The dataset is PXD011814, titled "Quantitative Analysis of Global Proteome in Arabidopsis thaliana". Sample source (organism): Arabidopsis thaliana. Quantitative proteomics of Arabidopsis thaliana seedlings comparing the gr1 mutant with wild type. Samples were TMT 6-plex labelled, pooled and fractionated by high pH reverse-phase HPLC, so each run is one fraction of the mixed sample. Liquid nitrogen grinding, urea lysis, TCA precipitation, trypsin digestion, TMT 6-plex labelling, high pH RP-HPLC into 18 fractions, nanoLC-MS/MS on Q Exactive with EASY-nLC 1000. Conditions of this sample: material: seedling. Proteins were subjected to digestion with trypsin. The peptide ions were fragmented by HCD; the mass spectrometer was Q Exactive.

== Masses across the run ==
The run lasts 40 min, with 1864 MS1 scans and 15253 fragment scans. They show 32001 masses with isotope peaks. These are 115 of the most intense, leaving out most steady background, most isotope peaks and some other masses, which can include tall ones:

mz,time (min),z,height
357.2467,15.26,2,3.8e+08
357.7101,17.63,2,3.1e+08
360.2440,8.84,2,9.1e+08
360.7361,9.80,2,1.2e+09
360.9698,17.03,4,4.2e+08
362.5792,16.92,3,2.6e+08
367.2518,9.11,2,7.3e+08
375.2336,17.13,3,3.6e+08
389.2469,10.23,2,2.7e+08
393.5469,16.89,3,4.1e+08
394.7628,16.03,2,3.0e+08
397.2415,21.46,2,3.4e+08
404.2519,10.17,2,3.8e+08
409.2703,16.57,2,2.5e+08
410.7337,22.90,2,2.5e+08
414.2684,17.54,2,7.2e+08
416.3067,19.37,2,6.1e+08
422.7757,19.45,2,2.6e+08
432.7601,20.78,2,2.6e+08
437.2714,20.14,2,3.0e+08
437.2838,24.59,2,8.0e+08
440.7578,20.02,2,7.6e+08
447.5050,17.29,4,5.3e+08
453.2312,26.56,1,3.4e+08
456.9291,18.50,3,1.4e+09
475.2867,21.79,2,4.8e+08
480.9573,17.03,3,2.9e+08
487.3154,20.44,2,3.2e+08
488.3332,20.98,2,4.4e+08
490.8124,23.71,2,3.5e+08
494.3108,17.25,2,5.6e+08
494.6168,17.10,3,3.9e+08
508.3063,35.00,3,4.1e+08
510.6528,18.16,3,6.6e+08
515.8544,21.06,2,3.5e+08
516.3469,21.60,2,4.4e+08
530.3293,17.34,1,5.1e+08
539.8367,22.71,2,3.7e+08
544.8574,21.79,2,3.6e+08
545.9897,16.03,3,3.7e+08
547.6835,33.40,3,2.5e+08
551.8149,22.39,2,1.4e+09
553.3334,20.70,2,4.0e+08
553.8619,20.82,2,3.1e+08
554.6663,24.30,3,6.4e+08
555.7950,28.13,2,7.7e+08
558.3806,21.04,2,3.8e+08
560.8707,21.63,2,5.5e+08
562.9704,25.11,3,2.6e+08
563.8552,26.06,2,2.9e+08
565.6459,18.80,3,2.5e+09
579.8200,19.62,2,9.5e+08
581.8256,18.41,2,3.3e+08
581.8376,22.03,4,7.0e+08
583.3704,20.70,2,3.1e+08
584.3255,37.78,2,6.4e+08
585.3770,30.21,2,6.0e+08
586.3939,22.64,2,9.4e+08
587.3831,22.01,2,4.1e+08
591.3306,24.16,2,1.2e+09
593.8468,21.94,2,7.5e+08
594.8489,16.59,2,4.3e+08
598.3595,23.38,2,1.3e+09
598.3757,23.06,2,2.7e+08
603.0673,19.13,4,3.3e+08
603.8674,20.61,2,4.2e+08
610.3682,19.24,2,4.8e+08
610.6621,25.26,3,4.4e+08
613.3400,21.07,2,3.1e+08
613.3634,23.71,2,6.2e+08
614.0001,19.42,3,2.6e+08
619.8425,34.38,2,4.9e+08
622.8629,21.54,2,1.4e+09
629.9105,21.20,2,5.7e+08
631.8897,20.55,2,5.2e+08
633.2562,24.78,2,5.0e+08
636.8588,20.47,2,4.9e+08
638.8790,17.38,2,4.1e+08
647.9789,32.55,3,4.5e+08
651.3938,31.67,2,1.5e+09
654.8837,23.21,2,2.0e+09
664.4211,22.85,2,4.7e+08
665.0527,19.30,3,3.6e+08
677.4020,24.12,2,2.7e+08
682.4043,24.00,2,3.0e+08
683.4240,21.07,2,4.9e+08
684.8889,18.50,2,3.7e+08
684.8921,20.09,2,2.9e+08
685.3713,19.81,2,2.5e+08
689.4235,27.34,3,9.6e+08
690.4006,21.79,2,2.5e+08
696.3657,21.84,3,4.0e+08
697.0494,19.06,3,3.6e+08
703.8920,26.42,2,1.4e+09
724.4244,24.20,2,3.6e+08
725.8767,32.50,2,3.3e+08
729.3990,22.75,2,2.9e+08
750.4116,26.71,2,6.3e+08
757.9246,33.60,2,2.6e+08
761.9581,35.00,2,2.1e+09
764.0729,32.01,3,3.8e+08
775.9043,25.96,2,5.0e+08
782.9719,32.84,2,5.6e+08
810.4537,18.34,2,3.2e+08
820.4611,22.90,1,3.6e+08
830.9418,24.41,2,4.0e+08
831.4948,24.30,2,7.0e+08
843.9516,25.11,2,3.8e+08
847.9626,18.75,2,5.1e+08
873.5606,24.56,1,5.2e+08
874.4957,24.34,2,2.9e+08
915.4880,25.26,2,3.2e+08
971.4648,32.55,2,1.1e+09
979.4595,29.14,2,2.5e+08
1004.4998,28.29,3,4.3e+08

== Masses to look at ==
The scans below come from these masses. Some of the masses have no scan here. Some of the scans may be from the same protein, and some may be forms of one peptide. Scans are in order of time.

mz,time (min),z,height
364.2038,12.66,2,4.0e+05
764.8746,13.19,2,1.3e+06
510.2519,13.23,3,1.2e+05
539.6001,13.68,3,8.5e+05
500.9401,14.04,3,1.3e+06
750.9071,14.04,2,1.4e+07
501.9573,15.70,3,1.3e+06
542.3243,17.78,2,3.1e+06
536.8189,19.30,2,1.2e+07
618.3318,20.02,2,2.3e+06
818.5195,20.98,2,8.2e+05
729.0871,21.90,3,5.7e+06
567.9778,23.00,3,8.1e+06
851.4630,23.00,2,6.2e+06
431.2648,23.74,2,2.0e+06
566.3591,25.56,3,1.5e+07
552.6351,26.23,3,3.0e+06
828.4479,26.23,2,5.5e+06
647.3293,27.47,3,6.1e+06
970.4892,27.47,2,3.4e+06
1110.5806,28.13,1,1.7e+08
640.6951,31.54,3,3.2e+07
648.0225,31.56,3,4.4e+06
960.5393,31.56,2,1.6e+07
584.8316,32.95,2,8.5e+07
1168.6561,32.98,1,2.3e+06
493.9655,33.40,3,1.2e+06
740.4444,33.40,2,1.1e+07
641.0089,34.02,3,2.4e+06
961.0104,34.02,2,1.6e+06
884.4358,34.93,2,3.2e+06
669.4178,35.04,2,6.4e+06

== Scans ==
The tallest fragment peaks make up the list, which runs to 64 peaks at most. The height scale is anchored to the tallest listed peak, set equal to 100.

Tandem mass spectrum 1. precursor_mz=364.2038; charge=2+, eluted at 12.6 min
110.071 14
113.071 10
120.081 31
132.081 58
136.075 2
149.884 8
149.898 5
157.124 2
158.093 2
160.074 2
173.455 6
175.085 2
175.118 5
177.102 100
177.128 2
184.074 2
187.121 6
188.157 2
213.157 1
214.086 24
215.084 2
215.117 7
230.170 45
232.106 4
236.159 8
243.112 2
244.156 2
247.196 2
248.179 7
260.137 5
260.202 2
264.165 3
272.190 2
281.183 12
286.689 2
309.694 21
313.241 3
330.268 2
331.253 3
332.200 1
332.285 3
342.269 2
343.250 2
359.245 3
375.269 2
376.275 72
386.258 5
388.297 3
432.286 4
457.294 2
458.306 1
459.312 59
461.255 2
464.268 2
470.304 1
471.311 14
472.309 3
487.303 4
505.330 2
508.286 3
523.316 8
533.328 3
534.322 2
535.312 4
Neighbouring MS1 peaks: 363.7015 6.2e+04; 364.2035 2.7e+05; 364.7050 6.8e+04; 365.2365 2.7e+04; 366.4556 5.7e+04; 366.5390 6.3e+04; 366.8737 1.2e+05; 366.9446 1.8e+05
Peak assignments: -
ID: no peptide assigned

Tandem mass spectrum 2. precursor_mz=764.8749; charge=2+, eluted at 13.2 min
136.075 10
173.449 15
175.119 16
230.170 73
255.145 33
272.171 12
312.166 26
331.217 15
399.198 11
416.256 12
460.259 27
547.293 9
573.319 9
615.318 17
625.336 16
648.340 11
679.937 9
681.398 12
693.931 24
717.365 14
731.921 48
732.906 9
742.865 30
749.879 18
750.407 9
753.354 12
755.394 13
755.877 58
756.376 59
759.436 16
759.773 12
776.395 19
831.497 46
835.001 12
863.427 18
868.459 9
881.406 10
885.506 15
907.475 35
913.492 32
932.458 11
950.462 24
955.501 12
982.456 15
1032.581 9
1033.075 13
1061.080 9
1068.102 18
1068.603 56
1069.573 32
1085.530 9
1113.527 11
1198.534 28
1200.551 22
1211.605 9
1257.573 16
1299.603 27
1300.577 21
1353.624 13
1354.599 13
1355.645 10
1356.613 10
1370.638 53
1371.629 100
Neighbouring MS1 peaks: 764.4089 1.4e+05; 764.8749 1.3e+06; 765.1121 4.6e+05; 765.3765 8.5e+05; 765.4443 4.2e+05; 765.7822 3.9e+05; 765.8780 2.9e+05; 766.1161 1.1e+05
Peak assignments:
| m/z | ion |
|---|---|
| 136.08 | immonium Y |
| 175.12 | y1 |
| 230.17 | whole tag |
| 255.15 | y2-NH3 |
| 272.17 | y2 |
| 312.17 | y3-NH3 |
| 331.22 | b1 |
| 399.20 | y4-NH3 |
| 460.26 | b2 |
| 547.29 | b3 |
| 648.34 | b4 |
| 753.35 | y7 |
| 755.88 | p-H2O++ |
| 756.38 | p-H2O++ iso1 |
| 776.40 | b5 |
| 863.43 | b6 |
| 881.41 | y8 |
| 932.46 | b7-H2O |
| 950.46 | b7 |
| 982.46 | y9 |
| 1085.53 | a8 |
| 1113.53 | b8 |
| 1198.53 | y11 |
| 1200.55 | b9 |
| 1257.57 | b10 |
ID: [+229.1629]-TESTQSSYSGPR, secure, 99%
Protein: Putative peptide transporter protein (At1g64500, Q8VZN7)

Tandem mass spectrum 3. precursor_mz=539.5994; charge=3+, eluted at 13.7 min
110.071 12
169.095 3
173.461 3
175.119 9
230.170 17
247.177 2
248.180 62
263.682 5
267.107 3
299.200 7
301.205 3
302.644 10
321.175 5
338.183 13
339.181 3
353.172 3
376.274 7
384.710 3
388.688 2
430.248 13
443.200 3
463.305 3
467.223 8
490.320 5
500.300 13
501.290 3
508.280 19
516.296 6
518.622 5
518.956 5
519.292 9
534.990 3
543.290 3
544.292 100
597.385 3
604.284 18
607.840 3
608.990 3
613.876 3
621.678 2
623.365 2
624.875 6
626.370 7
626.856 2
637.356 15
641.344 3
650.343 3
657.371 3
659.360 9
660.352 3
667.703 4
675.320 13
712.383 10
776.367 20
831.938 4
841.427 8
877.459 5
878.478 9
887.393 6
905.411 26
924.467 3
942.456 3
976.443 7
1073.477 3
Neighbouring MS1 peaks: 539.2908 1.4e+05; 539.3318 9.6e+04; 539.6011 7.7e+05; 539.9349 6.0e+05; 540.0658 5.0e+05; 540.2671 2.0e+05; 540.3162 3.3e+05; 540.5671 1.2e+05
Peak assignments:
| m/z | ion |
|---|---|
| 110.07 | immonium H |
| 169.10 | internal PA |
| 175.12 | y1 |
| 230.17 | whole tag |
| 267.11 | internal HE |
| 301.21 | b1 |
| 302.64 | y4++ |
| 338.18 | y2 |
| 388.69 | y6++ |
| 430.25 | b2 |
| 467.22 | y3 |
| 516.30 | a3 |
| 544.29 | b3 |
| 604.28 | y4 |
| 641.34 | b4 |
| 675.32 | y5 |
| 712.38 | b5 |
| 776.37 | y6 |
| 841.43 | b6 |
| 887.39 | y7-H2O |
| 905.41 | y7 |
| 924.47 | b7-H2O |
| 976.44 | y8 |
ID: [+229.1629]-AENPAETAHEYR, secure, 99%
Protein: Uridine 5'-monophosphate synthase (PYRE-F, Q42586)

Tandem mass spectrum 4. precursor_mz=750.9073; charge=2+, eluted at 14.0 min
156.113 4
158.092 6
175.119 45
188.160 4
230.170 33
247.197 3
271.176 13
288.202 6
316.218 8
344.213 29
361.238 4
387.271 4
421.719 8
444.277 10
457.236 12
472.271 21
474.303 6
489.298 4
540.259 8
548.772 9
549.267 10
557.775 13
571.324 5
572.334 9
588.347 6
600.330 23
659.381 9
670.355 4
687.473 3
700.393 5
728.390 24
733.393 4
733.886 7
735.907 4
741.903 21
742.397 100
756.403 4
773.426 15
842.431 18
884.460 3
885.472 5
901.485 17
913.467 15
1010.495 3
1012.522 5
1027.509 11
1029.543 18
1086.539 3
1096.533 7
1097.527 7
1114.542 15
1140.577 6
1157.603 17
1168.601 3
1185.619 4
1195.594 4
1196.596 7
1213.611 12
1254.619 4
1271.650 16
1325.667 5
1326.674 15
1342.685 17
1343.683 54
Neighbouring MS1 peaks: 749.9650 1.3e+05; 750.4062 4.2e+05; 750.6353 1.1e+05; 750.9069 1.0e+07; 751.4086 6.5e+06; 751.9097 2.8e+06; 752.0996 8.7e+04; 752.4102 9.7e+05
Peak assignments:
| m/z | ion |
|---|---|
| 158.09 | y1-NH3 |
| 175.12 | y1 |
| 230.17 | whole tag |
| 271.18 | y2-NH3 |
| 288.20 | y2 |
| 316.22 | a1 |
| 344.21 | b1 |
| 387.27 | y3 |
| 444.28 | a2 |
| 472.27 | b2 |
| 474.30 | y4 |
| 571.32 | y5-NH3 |
| 572.33 | a3 |
| 588.35 | y5 |
| 600.33 | b3 |
| 659.38 | y6 |
| 700.39 | a4 |
| 728.39 | b4 |
| 741.90 | p-H2O++ |
| 742.40 | p-NH3++ |
| 756.40 | y7-NH3 |
| 773.43 | y7 |
| 842.43 | b5 |
| 884.46 | y8-NH3 |
| 885.47 | a6 |
| 901.49 | y8 |
| 913.47 | b6 |
| 1012.52 | y9-NH3 |
| 1027.51 | b7 |
| 1029.54 | y9 |
| 1096.53 | b8-H2O |
| 1097.53 | b8-H2O iso1 |
| 1114.54 | b8 |
| 1140.58 | y10-NH3 |
| 1157.60 | y10 |
| 1185.62 | a9 |
| 1195.59 | b9-H2O |
| 1213.61 | b9 |
ID: [+229.1629]-NQQQNANSVLR, secure, 99%
Protein: Gb|AAD26879.1 (Q9FG63)

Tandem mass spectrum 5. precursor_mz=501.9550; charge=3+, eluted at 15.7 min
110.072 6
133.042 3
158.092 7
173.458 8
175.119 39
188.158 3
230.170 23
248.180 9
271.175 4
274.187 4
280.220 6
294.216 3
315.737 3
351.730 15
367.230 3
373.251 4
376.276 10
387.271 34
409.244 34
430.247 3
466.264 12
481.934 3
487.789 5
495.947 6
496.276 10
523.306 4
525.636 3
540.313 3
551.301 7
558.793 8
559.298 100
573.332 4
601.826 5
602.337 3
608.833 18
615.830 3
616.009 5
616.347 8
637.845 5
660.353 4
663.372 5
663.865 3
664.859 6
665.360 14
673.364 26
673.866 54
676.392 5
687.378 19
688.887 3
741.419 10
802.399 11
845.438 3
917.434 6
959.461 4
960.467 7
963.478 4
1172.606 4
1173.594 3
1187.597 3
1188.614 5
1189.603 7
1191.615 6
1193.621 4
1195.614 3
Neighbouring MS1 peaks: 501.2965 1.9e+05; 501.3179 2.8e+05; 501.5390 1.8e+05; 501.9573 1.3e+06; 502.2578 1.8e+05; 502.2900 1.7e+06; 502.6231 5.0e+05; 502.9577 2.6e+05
Peak assignments:
| m/z | ion |
|---|---|
| 158.09 | y1-NH3 |
| 175.12 | y1 |
| 230.17 | whole tag |
| 271.18 | y2-NH3 |
| 294.22 | b1++ |
| 351.73 | b2++ |
| 387.27 | y3 |
| 409.24 | b3++ |
| 466.26 | b4++ |
| 495.95 | p-H2O+++ |
| 496.28 | p-NH3+++ |
| 559.30 | b6++ |
| 573.33 | y5 |
| 608.83 | b7++ |
| 687.38 | y6 |
| 802.40 | y7 |
| 917.43 | y8 |
ID: [+229.1629]-K[+229.1629]DDNADVLR, secure, 99%
Protein: Adenylate kinase 3 (ADK2, Q9FK35)

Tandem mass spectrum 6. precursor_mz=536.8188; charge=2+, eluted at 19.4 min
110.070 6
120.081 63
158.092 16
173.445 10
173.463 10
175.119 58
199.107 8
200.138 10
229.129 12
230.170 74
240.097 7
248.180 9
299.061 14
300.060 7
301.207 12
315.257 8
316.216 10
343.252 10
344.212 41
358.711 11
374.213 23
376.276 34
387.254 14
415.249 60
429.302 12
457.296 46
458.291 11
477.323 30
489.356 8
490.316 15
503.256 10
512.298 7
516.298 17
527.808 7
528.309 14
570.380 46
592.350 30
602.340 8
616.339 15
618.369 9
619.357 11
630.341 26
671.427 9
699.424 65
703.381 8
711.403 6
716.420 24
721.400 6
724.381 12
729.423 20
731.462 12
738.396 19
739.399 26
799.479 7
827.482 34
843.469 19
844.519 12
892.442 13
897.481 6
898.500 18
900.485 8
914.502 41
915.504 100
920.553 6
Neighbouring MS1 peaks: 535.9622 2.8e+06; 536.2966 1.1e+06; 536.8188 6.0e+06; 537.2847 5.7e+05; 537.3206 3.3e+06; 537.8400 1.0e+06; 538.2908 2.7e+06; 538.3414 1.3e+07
Peak assignments:
| m/z | ion |
|---|---|
| 158.09 | y1-NH3 |
| 175.12 | y1 |
| 229.13 | y2-NH3 |
| 230.17 | whole tag |
| 316.22 | a1 |
| 344.21 | b1 |
| 374.21 | y3 |
| 429.30 | a2 |
| 457.30 | b2 |
| 503.26 | y4 |
| 527.81 | p-H2O++ |
| 528.31 | p-NH3++ |
| 570.38 | b3 |
| 616.34 | y5 |
| 671.43 | a4 |
| 699.42 | b4 |
| 729.42 | y6 |
| 827.48 | b5 |
ID: [+229.1629]-NLLEQAR, secure, 99%
Protein: CREG-like beta-barrel domain-containing protein (AXX17_At3g22590, A0A178VLY9)

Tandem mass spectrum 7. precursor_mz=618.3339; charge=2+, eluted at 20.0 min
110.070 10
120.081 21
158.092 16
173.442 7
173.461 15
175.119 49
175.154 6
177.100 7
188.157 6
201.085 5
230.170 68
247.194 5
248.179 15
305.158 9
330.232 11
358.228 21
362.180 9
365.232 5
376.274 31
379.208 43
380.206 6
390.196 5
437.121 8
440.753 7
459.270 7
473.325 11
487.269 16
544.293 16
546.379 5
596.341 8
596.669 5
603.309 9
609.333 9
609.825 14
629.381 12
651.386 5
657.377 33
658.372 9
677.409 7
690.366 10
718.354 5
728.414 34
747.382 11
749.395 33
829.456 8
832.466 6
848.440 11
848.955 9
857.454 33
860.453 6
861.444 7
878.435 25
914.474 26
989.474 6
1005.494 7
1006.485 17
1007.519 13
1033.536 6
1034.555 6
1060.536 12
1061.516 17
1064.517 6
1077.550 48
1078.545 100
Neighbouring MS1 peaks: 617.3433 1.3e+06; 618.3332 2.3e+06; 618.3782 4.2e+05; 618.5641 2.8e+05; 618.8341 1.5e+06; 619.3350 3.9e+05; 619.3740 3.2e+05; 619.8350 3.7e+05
Peak assignments:
| m/z | ion |
|---|---|
| 120.08 | immonium F |
| 158.09 | y1-NH3 |
| 175.12 | y1 |
| 201.09 | internal AE |
| 230.17 | whole tag |
| 305.16 | y2-NH3 |
| 330.23 | a1 |
| 358.23 | b1 |
| 362.18 | y3-NH3 |
| 379.21 | y3 |
| 459.27 | a2 |
| 487.27 | b2 |
| 544.29 | b3 |
| 609.33 | p-H2O++ |
| 609.83 | p-NH3++ |
| 629.38 | a4 |
| 657.38 | b4 |
| 728.41 | b5 |
| 749.40 | y7 |
| 829.46 | a6 |
| 857.45 | b6 |
| 878.44 | y8 |
| 914.47 | b7 |
ID: [+229.1629]-QEGLAEGFR, secure, 99%
Protein: Adenylylsulfatase HINT1 (HINT1, Q8GUN2)

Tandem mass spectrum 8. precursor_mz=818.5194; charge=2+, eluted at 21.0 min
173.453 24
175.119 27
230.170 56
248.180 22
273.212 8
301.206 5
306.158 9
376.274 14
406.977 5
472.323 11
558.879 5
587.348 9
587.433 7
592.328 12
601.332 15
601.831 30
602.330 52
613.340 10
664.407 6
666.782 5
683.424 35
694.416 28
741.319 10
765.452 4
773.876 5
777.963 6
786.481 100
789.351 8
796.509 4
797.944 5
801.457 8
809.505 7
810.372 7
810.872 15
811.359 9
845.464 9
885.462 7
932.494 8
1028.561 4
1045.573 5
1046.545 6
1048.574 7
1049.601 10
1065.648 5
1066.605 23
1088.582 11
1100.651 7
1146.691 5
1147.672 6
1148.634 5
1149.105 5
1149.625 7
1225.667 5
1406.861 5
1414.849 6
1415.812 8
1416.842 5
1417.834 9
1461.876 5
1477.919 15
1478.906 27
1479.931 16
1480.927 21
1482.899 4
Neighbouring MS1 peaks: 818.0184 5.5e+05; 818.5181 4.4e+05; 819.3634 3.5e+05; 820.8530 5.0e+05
Peak assignments: -
ID: unassigned

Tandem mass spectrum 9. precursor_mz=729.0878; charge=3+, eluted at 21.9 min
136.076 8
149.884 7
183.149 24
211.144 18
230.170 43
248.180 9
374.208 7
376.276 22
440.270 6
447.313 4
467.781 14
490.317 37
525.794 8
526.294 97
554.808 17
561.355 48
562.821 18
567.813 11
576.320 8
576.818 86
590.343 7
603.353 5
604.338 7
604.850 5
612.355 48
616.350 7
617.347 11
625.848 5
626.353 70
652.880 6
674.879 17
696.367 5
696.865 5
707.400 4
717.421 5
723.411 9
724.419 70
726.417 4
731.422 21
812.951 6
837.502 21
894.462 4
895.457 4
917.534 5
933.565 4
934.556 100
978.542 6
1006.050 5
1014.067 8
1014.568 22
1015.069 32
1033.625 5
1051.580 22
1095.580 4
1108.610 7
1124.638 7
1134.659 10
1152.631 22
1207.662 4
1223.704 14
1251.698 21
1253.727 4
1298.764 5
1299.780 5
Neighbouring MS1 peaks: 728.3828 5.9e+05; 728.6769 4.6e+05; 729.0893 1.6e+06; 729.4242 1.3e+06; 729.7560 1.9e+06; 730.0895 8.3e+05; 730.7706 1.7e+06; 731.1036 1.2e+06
Peak assignments:
| m/z | ion |
|---|---|
| 136.08 | immonium Y |
| 183.15 | internal PL-CO |
| 211.14 | internal PL |
| 230.17 | whole tag |
| 374.21 | internal PLY |
| 376.28 | y1 |
| 440.27 | b3++ |
| 467.78 | y6++ |
| 490.32 | y2 |
| 526.29 | b5++ |
| 561.36 | y3 |
| 567.81 | b6-H2O++ |
| 576.82 | b6++ |
| 616.35 | y9-H2O++ |
| 617.35 | b7-H2O++ |
| 626.35 | b7++ |
| 674.88 | b8++ |
| 723.41 | p-NH3+++ |
| 724.42 | y4 |
| 731.42 | b9++ |
| 812.95 | b10++ |
| 837.50 | y5 |
| 917.53 | y6-NH3 |
| 934.56 | y6 |
| 1033.63 | y7 |
| 1051.58 | b5 |
| 1124.64 | a6 |
| 1152.63 | b6 |
| 1223.70 | a7 |
| 1251.70 | b7 |
ID: [+229.1629]-YK[+229.1629]EGDTVPLYANK[+229.1629], secure, 99%
Protein: Transmembrane 9 superfamily member 2 (TMN2, Q940S0)

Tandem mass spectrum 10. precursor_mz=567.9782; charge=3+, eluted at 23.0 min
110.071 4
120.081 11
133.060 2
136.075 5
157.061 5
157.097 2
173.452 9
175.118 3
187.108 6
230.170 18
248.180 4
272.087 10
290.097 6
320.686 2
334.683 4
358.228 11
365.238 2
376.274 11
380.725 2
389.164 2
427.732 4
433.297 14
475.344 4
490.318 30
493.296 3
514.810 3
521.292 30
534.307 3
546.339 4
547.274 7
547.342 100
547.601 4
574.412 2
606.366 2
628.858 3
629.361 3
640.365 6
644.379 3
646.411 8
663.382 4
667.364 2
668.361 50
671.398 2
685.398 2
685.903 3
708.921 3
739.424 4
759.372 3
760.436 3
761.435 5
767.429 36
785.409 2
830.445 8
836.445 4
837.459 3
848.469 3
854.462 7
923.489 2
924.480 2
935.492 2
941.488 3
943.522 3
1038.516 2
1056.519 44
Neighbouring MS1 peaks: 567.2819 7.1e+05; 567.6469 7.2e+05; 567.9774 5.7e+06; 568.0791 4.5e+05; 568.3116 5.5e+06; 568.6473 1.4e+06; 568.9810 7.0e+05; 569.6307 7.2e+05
Peak assignments:
| m/z | ion |
|---|---|
| 120.08 | immonium F |
| 136.08 | immonium Y |
| 157.10 | internal VG |
| 187.11 | internal VS |
| 230.17 | whole tag |
| 272.09 | internal SSD-H2O |
| 290.10 | internal SSD |
| 358.23 | b1 |
| 376.27 | y1 |
| 389.16 | internal VSSD |
| 433.30 | y2 |
| 490.32 | y3 |
| 493.30 | a2 |
| 521.29 | b2 |
| 547.34 | y4 |
| 640.37 | a3 |
| 646.41 | y5 |
| 668.36 | b3 |
| 761.44 | y6 |
| 767.43 | b4 |
| 836.45 | b5-H2O |
| 848.47 | y7 |
| 854.46 | b5 |
| 923.49 | b6-H2O |
| 935.49 | y8 |
| 941.49 | b6 |
| 1038.52 | b7-H2O |
| 1056.52 | b7 |
ID: [+229.1629]-QYFVSSDVGGGK[+229.1629], secure, 99%
Protein: Zeaxanthin epoxidase, chloroplastic (ZEP, Q9FGC7)

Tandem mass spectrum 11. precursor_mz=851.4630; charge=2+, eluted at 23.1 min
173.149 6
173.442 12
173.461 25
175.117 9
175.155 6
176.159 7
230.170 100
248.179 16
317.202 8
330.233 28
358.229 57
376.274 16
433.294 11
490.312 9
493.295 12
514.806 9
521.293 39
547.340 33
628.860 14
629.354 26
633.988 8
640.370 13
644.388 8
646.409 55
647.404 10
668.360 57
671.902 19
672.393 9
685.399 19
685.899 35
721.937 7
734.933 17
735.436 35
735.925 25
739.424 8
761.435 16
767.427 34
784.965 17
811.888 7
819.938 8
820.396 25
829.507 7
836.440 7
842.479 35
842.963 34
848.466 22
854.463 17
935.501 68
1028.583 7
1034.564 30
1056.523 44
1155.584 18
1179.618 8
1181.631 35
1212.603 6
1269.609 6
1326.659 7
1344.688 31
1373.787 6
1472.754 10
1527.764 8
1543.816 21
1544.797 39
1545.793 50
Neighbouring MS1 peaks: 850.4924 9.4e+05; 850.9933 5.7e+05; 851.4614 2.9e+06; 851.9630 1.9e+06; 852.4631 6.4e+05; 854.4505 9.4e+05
Same neutral mass as scan 10, at another charge and at about the same time. Recurring here: that scan's y1, y2, y3, y4, y5, y6, y7 and y8.
Peak assignments:
| m/z | ion |
|---|---|
| 230.17 | whole tag |
| 330.23 | a1 |
| 358.23 | b1 |
| 376.27 | y1 |
| 433.29 | y2 |
| 490.31 | y3 |
| 493.30 | a2 |
| 521.29 | b2 |
| 547.34 | y4 |
| 640.37 | a3 |
| 646.41 | y5 |
| 668.36 | b3 |
| 761.44 | y6 |
| 767.43 | b4 |
| 836.44 | b5-H2O |
| 842.96 | p-NH3++ |
| 848.47 | y7 |
| 854.46 | b5 |
| 935.50 | y8 |
| 1034.56 | y9 |
| 1056.52 | b7 |
| 1155.58 | b8 |
| 1181.63 | y10 |
| 1212.60 | b9 |
| 1269.61 | b10 |
| 1326.66 | b11 |
| 1344.69 | y11 |
ID: [+229.1629]-QYFVSSDVGGGK[+229.1629], secure, 99%
Protein: Zeaxanthin epoxidase, chloroplastic (ZEP, Q9FGC7)

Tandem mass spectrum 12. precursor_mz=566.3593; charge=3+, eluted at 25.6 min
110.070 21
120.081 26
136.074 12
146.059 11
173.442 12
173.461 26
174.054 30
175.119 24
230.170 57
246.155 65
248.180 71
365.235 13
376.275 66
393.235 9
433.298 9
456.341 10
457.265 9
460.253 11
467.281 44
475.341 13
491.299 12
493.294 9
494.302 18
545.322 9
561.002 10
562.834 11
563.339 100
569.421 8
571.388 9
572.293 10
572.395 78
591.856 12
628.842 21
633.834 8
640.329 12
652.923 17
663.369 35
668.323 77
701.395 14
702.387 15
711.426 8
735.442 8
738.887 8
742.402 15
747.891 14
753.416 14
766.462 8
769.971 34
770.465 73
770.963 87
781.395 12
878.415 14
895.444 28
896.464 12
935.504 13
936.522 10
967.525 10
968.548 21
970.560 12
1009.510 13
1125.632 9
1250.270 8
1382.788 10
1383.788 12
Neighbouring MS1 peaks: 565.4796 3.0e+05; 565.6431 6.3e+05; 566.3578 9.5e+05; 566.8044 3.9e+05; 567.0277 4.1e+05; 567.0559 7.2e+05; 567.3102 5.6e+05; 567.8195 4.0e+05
Peak assignments:
| m/z | ion |
|---|---|
| 120.08 | immonium F |
| 136.07 | immonium Y |
| 230.17 | whole tag |
| 365.24 | a1 |
| 376.28 | y1 |
| 393.24 | b1 |
| 475.34 | y2 |
| 563.34 | b5++ |
| 572.40 | y3 |
| 652.92 | y7++ |
ID: [+229.1629]-YFLK[+229.1629]DPVK[+229.1629], probable, 90%
Protein: Chlorophyll synthase, chloroplastic (CHLG, Q38833)

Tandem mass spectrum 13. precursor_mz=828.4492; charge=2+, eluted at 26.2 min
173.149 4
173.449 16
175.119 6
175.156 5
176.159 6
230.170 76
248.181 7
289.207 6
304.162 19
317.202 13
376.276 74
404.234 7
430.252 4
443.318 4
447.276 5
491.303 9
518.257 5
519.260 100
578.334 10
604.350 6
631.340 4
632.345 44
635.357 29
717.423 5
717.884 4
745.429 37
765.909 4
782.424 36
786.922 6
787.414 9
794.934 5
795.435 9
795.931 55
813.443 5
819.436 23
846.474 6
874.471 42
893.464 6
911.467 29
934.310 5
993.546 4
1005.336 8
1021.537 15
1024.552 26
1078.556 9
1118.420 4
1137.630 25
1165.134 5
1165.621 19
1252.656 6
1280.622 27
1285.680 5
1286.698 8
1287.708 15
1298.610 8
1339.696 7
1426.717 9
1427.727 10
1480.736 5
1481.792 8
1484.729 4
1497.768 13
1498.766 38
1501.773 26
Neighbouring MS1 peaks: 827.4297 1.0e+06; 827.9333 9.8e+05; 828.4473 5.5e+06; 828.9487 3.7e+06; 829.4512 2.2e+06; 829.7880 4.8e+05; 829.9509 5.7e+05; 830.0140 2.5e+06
Peak assignments:
| m/z | ion |
|---|---|
| 230.17 | whole tag |
| 289.21 | a1 |
| 317.20 | b1 |
| 376.28 | y1 |
| 404.23 | b2 |
| 491.30 | y2 |
| 519.26 | b3 |
| 578.33 | y3 |
| 604.35 | a4 |
| 632.35 | b4 |
| 635.36 | y4 |
| 745.43 | b5 |
| 782.42 | y5 |
| 819.44 | p-H2O++ |
| 846.47 | a6 |
| 874.47 | b6 |
| 893.46 | y6-H2O |
| 911.47 | y6 |
| 993.55 | a7 |
| 1021.54 | b7 |
| 1024.55 | y7 |
| 1078.56 | b8 |
| 1137.63 | y8 |
| 1252.66 | y9 |
| 1280.62 | b10 |
| 1339.70 | y10 |
ID: [+229.1629]-SSDIIEFGSDK[+229.1629], secure, 99%
Protein: Zeaxanthin epoxidase, chloroplastic (ZEP, Q9FGC7)

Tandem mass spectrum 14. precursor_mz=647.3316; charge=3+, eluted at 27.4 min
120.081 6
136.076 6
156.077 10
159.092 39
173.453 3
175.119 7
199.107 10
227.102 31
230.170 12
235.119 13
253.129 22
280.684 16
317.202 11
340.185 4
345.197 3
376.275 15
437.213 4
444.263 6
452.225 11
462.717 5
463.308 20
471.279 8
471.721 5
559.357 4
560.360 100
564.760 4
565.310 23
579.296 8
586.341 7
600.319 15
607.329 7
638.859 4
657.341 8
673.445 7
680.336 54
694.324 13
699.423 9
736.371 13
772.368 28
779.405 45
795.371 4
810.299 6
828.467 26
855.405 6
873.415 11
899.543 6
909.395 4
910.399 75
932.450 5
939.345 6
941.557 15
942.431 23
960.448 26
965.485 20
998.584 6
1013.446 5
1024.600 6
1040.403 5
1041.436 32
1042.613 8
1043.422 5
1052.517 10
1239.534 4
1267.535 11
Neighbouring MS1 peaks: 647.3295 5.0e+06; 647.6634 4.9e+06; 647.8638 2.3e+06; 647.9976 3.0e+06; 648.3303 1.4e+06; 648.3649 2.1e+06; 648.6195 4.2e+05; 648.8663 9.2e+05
Peak assignments:
| m/z | ion |
|---|---|
| 120.08 | immonium F |
| 230.17 | whole tag |
| 280.68 | y3++ |
| 317.20 | b1 |
| 340.19 | internal PEI |
| 376.28 | y1 |
| 463.31 | y2 |
| 560.36 | y3 |
| 579.30 | b3 |
| 673.45 | y4 |
| 694.32 | b4 |
| 795.37 | b5 |
| 899.54 | y6 |
| 910.40 | b6 |
| 1013.45 | a7 |
| 1041.44 | b7 |
| 1239.53 | a9 |
| 1267.54 | b9 |
ID: [+229.1629]-SFDDTDMPEIPSK[+229.1629], secure, 99%
Protein: Subtilisin-like protease SBT1.8 (SBT1.8, Q9ZUF6)

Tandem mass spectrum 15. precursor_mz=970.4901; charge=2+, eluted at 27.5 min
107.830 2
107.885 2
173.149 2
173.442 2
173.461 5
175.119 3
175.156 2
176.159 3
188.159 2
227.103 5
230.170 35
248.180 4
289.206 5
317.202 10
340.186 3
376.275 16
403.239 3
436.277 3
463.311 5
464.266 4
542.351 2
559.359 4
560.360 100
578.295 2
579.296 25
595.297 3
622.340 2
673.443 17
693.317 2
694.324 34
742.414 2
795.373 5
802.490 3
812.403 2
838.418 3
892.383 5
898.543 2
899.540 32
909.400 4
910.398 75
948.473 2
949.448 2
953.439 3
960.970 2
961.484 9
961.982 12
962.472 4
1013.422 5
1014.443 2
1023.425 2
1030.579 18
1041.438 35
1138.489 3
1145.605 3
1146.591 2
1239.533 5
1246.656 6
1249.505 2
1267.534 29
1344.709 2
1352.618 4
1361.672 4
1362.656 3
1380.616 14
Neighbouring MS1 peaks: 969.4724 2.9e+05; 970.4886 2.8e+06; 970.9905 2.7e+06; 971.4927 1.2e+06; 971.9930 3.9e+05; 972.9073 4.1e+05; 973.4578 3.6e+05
The same neutral mass as scan 14, at another charge and at about the same time. Shared peaks include scan 14's b6, b7, b9, y1, y2, y3, y4 and y6.
Peak assignments:
| m/z | ion |
|---|---|
| 227.10 | internal PE |
| 230.17 | whole tag |
| 289.21 | a1 |
| 317.20 | b1 |
| 340.19 | internal PEI |
| 376.28 | y1 |
| 436.28 | a2 |
| 463.31 | y2 |
| 464.27 | b2 |
| 542.35 | y3-H2O |
| 560.36 | y3 |
| 579.30 | b3 |
| 673.44 | y4 |
| 694.32 | b4 |
| 795.37 | b5 |
| 802.49 | y5 |
| 892.38 | b6-H2O |
| 899.54 | y6 |
| 910.40 | b6 |
| 961.48 | p-H2O++ |
| 961.98 | p-NH3++ |
| 1023.43 | b7-H2O |
| 1030.58 | y7 |
| 1041.44 | b7 |
| 1138.49 | b8 |
| 1145.61 | y8 |
| 1239.53 | a9 |
| 1246.66 | y9 |
| 1267.53 | b9 |
| 1352.62 | a10 |
| 1361.67 | y10 |
| 1380.62 | b10 |
ID: [+229.1629]-SFDDTDMPEIPSK[+229.1629], secure, 99%
Protein: Subtilisin-like protease SBT1.8 (SBT1.8, Q9ZUF6)

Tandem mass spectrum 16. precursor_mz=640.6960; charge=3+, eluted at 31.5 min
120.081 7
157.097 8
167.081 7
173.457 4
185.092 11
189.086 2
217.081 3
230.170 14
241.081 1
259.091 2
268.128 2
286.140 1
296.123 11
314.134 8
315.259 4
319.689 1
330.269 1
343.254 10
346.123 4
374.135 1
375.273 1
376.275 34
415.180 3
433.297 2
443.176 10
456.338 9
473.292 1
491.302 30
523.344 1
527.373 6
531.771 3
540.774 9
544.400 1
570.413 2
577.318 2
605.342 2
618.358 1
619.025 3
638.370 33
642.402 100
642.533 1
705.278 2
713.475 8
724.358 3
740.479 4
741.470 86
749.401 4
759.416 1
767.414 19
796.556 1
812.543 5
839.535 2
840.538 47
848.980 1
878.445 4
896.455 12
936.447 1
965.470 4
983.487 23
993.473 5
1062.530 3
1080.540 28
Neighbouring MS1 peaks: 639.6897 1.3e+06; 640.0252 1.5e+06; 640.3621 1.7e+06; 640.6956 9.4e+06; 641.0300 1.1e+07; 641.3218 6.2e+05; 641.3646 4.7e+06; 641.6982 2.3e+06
Peak assignments:
| m/z | ion |
|---|---|
| 120.08 | immonium F |
| 157.10 | internal PS-CO |
| 167.08 | internal PS-H2O |
| 185.09 | internal PS |
| 189.09 | internal SE-CO |
| 217.08 | internal SE |
| 230.17 | whole tag |
| 241.08 | internal EE-H2O |
| 259.09 | internal EE |
| 286.14 | internal ADV |
| 296.12 | internal PSE-H2O |
| 314.13 | internal PSE |
| 315.26 | a1 |
| 319.69 | y3++ |
| 343.25 | b1 |
| 346.12 | internal SEE |
| 376.28 | y1 |
| 443.18 | internal PSEE |
| 456.34 | b2 |
| 473.29 | y2-H2O |
| 491.30 | y2 |
| 527.37 | b3 |
| 531.77 | y7-H2O++ |
| 540.77 | y7++ |
| 638.37 | y3 |
| 642.40 | b4 |
| 713.48 | a5 |
| 724.36 | y11-NH3++ |
| 741.47 | b5 |
| 749.40 | y4-H2O |
| 767.41 | y4 |
| 812.54 | a6 |
| 840.54 | b6 |
| 878.45 | y5-H2O |
| 896.46 | y5 |
| 965.47 | y6-H2O |
| 983.49 | y6 |
| 1062.53 | y7-H2O |
| 1080.54 | y7 |
ID: [+229.1629]-IIADVVPSEEFDK[+229.1629], secure, 99%
Protein: ATP-dependent Clp protease proteolytic subunit-related protein 3, chloroplastic (CLPR3, Q8L770)

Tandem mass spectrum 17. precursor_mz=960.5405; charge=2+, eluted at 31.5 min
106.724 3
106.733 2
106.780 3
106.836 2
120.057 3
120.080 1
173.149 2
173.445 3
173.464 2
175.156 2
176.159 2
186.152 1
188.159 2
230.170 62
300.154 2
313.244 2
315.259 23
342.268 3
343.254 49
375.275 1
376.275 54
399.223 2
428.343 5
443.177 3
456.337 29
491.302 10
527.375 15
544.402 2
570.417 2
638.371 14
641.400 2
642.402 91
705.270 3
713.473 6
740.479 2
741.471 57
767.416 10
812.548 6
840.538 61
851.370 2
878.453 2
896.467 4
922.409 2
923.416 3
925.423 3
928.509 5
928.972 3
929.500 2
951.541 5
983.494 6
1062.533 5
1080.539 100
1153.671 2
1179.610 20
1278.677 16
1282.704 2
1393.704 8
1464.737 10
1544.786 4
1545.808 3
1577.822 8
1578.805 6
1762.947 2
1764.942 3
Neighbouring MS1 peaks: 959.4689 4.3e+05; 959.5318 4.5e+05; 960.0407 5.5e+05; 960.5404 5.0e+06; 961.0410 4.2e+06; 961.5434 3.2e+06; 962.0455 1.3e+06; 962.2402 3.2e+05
The same neutral mass as scan 16, in a different charge state and at about the same time. Shared peaks include that scan's b5, b6, y1, y2, y3, y4, y6 and y7.
Peak assignments:
| m/z | ion |
|---|---|
| 120.08 | immonium F |
| 230.17 | whole tag |
| 300.15 | internal IAD |
| 315.26 | a1 |
| 343.25 | b1 |
| 376.28 | y1 |
| 399.22 | internal IADV |
| 428.34 | a2 |
| 443.18 | internal PSEE |
| 456.34 | b2 |
| 491.30 | y2 |
| 527.38 | b3 |
| 638.37 | y3 |
| 642.40 | b4 |
| 705.27 | internal PSEEFD |
| 713.47 | a5 |
| 741.47 | b5 |
| 767.42 | y4 |
| 812.55 | a6 |
| 840.54 | b6 |
| 878.45 | y5-H2O |
| 951.54 | p-H2O++ |
| 983.49 | y6 |
| 1062.53 | y7-H2O |
| 1080.54 | y7 |
| 1153.67 | b9 |
| 1179.61 | y8 |
| 1278.68 | y9 |
| 1282.70 | b10 |
| 1393.70 | y10 |
| 1464.74 | y11 |
| 1577.82 | y12 |
ID: [+229.1629]-IIADVVPSEEFDK[+229.1629], secure, 99%
Protein: ATP-dependent Clp protease proteolytic subunit-related protein 3, chloroplastic (CLPR3, Q8L770)

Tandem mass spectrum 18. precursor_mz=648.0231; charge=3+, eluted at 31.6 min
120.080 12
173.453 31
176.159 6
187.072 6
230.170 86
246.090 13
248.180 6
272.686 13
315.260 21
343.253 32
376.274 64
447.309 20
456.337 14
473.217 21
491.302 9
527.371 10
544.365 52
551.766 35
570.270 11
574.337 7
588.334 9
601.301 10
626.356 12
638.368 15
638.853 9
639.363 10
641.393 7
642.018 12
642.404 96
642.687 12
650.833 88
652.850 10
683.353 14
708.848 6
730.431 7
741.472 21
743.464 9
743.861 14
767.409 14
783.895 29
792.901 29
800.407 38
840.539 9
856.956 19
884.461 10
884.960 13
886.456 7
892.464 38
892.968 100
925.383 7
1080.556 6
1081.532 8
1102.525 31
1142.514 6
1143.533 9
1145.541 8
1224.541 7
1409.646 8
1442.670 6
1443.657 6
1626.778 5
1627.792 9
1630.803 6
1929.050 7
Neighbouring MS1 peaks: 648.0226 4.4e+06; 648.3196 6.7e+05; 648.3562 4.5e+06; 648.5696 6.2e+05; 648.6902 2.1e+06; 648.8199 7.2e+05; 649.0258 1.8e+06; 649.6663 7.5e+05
Relative to scan 17, the neutral mass is about 21.98 Da heavier. The peaks in common include that scan's b3, b4, b5, b6, y1, y2, y3 and y4. Moved by the same mass: that scan's y7 to 1102.53.
Peak assignments:
| m/z | ion |
|---|---|
| 120.08 | immonium F |
| 187.07 | internal AD |
| 230.17 | whole tag |
| 315.26 | a1 |
| 343.25 | b1 |
| 376.27 | y1 |
| 456.34 | b2 |
| 491.30 | y2 |
| 527.37 | b3 |
| 551.77 | y7++ |
| 601.30 | y8++ |
| 638.37 | y3 |
| 642.02 | p-H2O+++ |
| 642.40 | b4 |
| 650.83 | y9++ |
| 741.47 | b5 |
| 743.86 | y11++ |
| 767.41 | y4 |
| 800.41 | y12++ |
| 840.54 | b6 |
| 1102.53 | y7 |
ID: [+229.1629]-IIADVVPSEEFDK[+229.1629] plus a sodium ion in place of a proton (+21.982 Da), site not determined, probable, 90%
Protein: ATP-dependent Clp protease proteolytic subunit-related protein 3, chloroplastic (CLPR3, Q8L770)

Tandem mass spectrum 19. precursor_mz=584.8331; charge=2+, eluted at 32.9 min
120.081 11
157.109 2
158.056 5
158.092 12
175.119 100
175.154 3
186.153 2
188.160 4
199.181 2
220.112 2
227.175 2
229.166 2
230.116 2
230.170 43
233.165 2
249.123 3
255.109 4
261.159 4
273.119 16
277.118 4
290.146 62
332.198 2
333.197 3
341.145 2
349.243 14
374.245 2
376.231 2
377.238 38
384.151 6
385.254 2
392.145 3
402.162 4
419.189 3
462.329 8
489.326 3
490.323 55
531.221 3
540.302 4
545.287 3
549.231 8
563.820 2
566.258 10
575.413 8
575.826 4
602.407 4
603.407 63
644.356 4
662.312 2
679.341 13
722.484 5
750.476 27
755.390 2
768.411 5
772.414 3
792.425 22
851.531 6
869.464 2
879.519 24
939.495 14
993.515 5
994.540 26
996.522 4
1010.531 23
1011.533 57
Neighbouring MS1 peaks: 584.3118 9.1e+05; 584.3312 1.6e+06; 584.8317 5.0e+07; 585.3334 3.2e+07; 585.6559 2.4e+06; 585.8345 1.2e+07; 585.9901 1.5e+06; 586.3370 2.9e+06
Peak assignments:
| m/z | ion |
|---|---|
| 120.08 | immonium F |
| 157.11 | y1-H2O |
| 158.09 | y1-NH3 |
| 175.12 | y1 |
| 199.18 | internal LI-CO |
| 227.18 | internal LI |
| 230.17 | whole tag |
| 233.17 | internal IF-CO |
| 249.12 | internal FE-CO |
| 261.16 | internal IF |
| 273.12 | y2-NH3 |
| 277.12 | internal FE |
| 290.15 | y2 |
| 349.24 | a1 |
| 374.25 | internal LIF |
| 377.24 | b1 |
| 392.15 | internal FED |
| 402.16 | y3-NH3 |
| 419.19 | y3 |
| 462.33 | a2 |
| 490.32 | b2 |
| 549.23 | y4-NH3 |
| 566.26 | y4 |
| 575.41 | a3 |
| 575.83 | p-H2O++ |
| 603.41 | b3 |
| 662.31 | y5-NH3 |
| 679.34 | y5 |
| 722.48 | a4 |
| 750.48 | b4 |
| 792.43 | y6 |
| 879.52 | b5 |
| 994.54 | b6 |
ID: [+229.1629]-FLIFEDR, secure, 99%
Protein: Uridine 5'-monophosphate synthase (PYRE-F, Q42586)

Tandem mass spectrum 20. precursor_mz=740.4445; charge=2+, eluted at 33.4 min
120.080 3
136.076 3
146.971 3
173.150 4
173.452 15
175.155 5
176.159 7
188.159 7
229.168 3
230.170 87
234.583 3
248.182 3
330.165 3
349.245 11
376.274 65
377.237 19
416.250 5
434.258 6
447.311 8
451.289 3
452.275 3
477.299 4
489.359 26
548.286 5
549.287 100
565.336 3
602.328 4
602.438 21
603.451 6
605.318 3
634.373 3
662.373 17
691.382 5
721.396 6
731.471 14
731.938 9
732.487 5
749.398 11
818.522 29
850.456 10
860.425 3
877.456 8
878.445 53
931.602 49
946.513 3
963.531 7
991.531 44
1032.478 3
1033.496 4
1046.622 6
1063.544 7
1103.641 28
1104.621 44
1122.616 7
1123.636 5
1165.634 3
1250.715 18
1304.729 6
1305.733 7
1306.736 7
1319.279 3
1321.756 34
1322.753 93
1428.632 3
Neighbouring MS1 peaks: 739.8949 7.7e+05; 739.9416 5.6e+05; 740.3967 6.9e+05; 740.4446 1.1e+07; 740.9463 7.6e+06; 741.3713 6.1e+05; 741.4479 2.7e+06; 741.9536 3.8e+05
Peak assignments:
| m/z | ion |
|---|---|
| 120.08 | immonium F |
| 230.17 | whole tag |
| 330.17 | internal ISE |
| 349.25 | a1 |
| 376.27 | y1 |
| 377.24 | b1 |
| 416.25 | b2-H2O |
| 434.26 | b2 |
| 489.36 | y2 |
| 549.29 | b3 |
| 602.44 | y3 |
| 634.37 | a4 |
| 662.37 | b4 |
| 731.94 | p-NH3++ |
| 749.40 | b5 |
| 818.52 | y5 |
| 860.43 | b6-H2O |
| 878.45 | b6 |
| 931.60 | y6 |
| 963.53 | a7 |
| 991.53 | b7 |
| 1046.62 | y7 |
| 1103.64 | y8 |
| 1104.62 | b8 |
ID: [+229.1629]-FGDISELIK[+229.1629], secure, 99%
Protein: Eukaryotic translation initiation factor 2A (At1g73180, Q9CAT3)
Likely interfering peptide: [+229.1629]-WWWEDAK[+229.1629] [z=2] - y2 447.31, b2 602.33, y4 691.38, y5 877.46, b5 1032.48, y6 1063.54

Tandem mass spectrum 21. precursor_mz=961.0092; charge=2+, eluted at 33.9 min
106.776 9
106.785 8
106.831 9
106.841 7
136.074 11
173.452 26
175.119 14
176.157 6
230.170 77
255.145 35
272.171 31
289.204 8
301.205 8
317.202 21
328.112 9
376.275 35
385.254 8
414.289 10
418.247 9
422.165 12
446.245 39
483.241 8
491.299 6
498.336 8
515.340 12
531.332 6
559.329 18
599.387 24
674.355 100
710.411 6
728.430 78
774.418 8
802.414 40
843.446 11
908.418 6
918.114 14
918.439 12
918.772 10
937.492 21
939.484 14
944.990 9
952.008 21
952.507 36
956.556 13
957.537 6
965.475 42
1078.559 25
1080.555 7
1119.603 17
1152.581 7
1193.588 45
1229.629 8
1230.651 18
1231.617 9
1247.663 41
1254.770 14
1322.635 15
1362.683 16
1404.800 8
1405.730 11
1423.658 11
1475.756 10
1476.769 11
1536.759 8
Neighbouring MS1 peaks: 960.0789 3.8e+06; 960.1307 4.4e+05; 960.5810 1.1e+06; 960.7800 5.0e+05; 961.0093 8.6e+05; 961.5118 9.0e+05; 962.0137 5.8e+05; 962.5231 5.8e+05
Peak assignments:
| m/z | ion |
|---|---|
| 136.07 | immonium Y |
| 175.12 | y1 |
| 230.17 | whole tag |
| 255.15 | y2-NH3 |
| 272.17 | y2 |
| 289.20 | a1 |
| 317.20 | b1 |
| 385.25 | y3 |
| 418.25 | a2 |
| 446.25 | b2 |
| 498.34 | y4 |
| 531.33 | a3 |
| 559.33 | b3 |
| 599.39 | y5 |
| 674.36 | b4 |
| 710.41 | y6-H2O |
| 728.43 | y6 |
| 774.42 | a5 |
| 802.41 | b5 |
| 952.01 | p-H2O++ |
| 952.51 | p-H2O++ iso1 |
| 965.48 | b6 |
| 1078.56 | b7 |
| 1119.60 | y9 |
| 1193.59 | b8 |
| 1247.66 | y10 |
| 1322.64 | b9 |
| 1362.68 | y11 |
| 1536.76 | b11 |
ID: [+229.1629]-SELDQYLDETLLPR, secure, 99%
Protein: Zinc finger BED domain-containing protein DAYSLEEPER (HAT, Q9M2N5)

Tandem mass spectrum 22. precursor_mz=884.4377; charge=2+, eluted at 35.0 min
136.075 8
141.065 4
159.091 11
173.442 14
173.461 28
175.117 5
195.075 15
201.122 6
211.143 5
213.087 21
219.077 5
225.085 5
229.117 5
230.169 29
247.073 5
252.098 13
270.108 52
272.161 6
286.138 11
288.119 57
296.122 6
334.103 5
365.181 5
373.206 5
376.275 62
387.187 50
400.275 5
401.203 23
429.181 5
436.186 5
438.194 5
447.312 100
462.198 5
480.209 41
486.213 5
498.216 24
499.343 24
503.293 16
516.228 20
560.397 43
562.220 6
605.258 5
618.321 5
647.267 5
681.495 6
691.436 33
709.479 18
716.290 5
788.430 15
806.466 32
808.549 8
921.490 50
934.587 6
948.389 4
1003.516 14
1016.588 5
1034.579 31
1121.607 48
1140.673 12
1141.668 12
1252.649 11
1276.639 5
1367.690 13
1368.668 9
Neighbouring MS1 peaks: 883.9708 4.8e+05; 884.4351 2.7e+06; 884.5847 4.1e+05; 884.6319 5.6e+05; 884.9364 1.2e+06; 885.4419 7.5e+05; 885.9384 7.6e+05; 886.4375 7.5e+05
Peak assignments:
| m/z | ion |
|---|---|
| 201.12 | internal SL |
| 213.09 | b2-H2O |
| 219.08 | internal MS |
| 229.12 | internal LD |
| 230.17 | whole tag |
| 247.07 | internal DM |
| 270.11 | b3-H2O |
| 272.16 | internal TGL |
| 286.14 | internal GLD |
| 288.12 | b3 |
| 334.10 | internal DMS |
| 373.21 | a4 |
| 376.28 | y1 |
| 387.19 | internal TGLD |
| 401.20 | b4 |
| 447.31 | y2 |
| 498.22 | b5-H2O |
| 516.23 | b5 |
| 560.40 | y3 |
| 618.32 | y9-NH3++ |
| 647.27 | b6 |
| 691.44 | y4 |
| 716.29 | b7-H2O |
| 806.47 | y5 |
| 921.49 | y6 |
| 1034.58 | y7 |
| 1121.61 | y8 |
| 1252.65 | y9 |
| 1367.69 | y10 |
ID: [+42.0106]-STGLDMSLDDMIAK[+229.1629], secure, 99%
Protein: THO complex subunit 4A (ALY1, Q8L773)

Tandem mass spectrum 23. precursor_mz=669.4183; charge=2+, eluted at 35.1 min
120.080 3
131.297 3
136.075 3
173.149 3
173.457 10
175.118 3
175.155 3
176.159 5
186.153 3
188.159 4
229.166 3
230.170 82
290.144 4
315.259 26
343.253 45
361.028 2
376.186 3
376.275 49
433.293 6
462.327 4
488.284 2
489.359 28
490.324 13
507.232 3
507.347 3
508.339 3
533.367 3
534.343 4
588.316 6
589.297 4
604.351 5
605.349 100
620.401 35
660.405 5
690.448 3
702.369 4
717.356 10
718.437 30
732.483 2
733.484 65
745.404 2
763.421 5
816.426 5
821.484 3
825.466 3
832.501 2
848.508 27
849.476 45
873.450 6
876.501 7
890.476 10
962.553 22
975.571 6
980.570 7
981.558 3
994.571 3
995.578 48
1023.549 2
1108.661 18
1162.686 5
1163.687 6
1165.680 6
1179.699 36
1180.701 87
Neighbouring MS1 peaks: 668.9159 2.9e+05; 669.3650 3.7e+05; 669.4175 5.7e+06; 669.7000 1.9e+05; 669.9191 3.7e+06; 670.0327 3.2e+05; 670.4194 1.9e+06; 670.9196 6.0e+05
Peak assignments:
| m/z | ion |
|---|---|
| 120.08 | immonium F |
| 230.17 | whole tag |
| 315.26 | a1 |
| 343.25 | b1 |
| 376.19 | internal FDI |
| 376.28 | y1 |
| 462.33 | a2 |
| 489.36 | y2 |
| 490.32 | b2 |
| 605.35 | b3 |
| 620.40 | y3 |
| 660.41 | p-H2O++ |
| 718.44 | b4 |
| 733.48 | y4 |
| 821.48 | a5 |
| 848.51 | y5 |
| 849.48 | b5 |
| 962.55 | b6 |
| 995.58 | y6 |
ID: [+229.1629]-LFDIMLK[+229.1629], secure, 99%
Protein: Uridine 5'-monophosphate synthase (PYRE-F, Q42586)

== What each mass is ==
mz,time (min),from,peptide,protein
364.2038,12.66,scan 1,not assigned,-
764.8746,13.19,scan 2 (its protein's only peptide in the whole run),[+229.1629]-TESTQSSYSGPR,Putative peptide transporter protein (Q8VZN7) (rests on one peptide)
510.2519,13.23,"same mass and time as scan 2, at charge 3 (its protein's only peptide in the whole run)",[+229.1629]-TESTQSSYSGPR,Putative peptide transporter protein (Q8VZN7) (rests on one peptide)
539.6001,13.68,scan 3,[+229.1629]-AENPAETAHEYR,PYRE-F
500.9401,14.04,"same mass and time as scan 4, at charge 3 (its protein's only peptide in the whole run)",[+229.1629]-NQQQNANSVLR,Gb|AAD26879.1 (Q9FG63) (rests on one peptide)
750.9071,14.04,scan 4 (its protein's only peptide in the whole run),[+229.1629]-NQQQNANSVLR,Gb|AAD26879.1 (Q9FG63) (rests on one peptide)
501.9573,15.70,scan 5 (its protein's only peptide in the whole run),[+229.1629]-K[+229.1629]DDNADVLR,ADK2 (rests on one peptide)
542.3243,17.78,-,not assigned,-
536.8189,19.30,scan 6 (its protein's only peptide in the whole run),[+229.1629]-NLLEQAR,CREG-like beta-barrel domain-containing protein (A0A178VLY9) (rests on one peptide)
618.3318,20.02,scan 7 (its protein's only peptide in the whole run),[+229.1629]-QEGLAEGFR,HINT1 (rests on one peptide)
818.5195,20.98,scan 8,not assigned,-
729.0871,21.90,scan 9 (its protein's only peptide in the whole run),[+229.1629]-YK[+229.1629]EGDTVPLYANK[+229.1629],TMN2 (rests on one peptide)
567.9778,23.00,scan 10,[+229.1629]-QYFVSSDVGGGK[+229.1629],ZEP
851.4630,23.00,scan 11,[+229.1629]-QYFVSSDVGGGK[+229.1629],ZEP
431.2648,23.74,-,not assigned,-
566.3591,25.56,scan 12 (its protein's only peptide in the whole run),[+229.1629]-YFLK[+229.1629]DPVK[+229.1629],CHLG (rests on one peptide)
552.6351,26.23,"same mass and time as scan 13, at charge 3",[+229.1629]-SSDIIEFGSDK[+229.1629],ZEP
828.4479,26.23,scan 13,[+229.1629]-SSDIIEFGSDK[+229.1629],ZEP
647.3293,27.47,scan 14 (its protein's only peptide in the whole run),[+229.1629]-SFDDTDMPEIPSK[+229.1629],SBT1.8 (rests on one peptide)
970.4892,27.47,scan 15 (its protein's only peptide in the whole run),[+229.1629]-SFDDTDMPEIPSK[+229.1629],SBT1.8 (rests on one peptide)
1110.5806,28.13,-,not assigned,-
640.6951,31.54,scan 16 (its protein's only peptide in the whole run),[+229.1629]-IIADVVPSEEFDK[+229.1629],CLPR3 (rests on one peptide)
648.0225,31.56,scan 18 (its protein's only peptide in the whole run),[+229.1629]-IIADVVPSEEFDK[+229.1629] with a sodium ion in place of a proton (+21.982 Da) (unlocalised),CLPR3 (rests on one peptide)
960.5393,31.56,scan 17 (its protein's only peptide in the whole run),[+229.1629]-IIADVVPSEEFDK[+229.1629],CLPR3 (rests on one peptide)
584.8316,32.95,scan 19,[+229.1629]-FLIFEDR,PYRE-F
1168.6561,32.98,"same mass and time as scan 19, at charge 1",[+229.1629]-FLIFEDR,PYRE-F
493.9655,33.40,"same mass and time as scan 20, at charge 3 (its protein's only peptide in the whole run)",[+229.1629]-FGDISELIK[+229.1629],Eukaryotic translation initiation factor 2A (Q9CAT3) (rests on one peptide)
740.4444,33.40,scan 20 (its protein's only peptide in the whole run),[+229.1629]-FGDISELIK[+229.1629],Eukaryotic translation initiation factor 2A (Q9CAT3) (rests on one peptide)
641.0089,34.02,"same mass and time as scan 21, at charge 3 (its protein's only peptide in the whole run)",[+229.1629]-SELDQYLDETLLPR,HAT (rests on one peptide)
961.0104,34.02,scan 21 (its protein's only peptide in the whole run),[+229.1629]-SELDQYLDETLLPR,HAT (rests on one peptide)
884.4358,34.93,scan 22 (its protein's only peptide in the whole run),[+42.0106]-STGLDMSLDDMIAK[+229.1629],ALY1 (rests on one peptide)
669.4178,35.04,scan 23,[+229.1629]-LFDIMLK[+229.1629],PYRE-F

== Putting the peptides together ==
- Scans 3, 19 and 23: 3 peptides of Uridine 5'-monophosphate synthase (PYRE-F, Q42586). These scans cover residues 234-240, 298-304 and 452-463 of its 476 residues.
- Scans 10, 11 and 13: 2 peptides of Zeaxanthin epoxidase, chloroplastic (ZEP, Q9FGC7). These scans cover residues 291-302 and 627-637 of its 667 residues.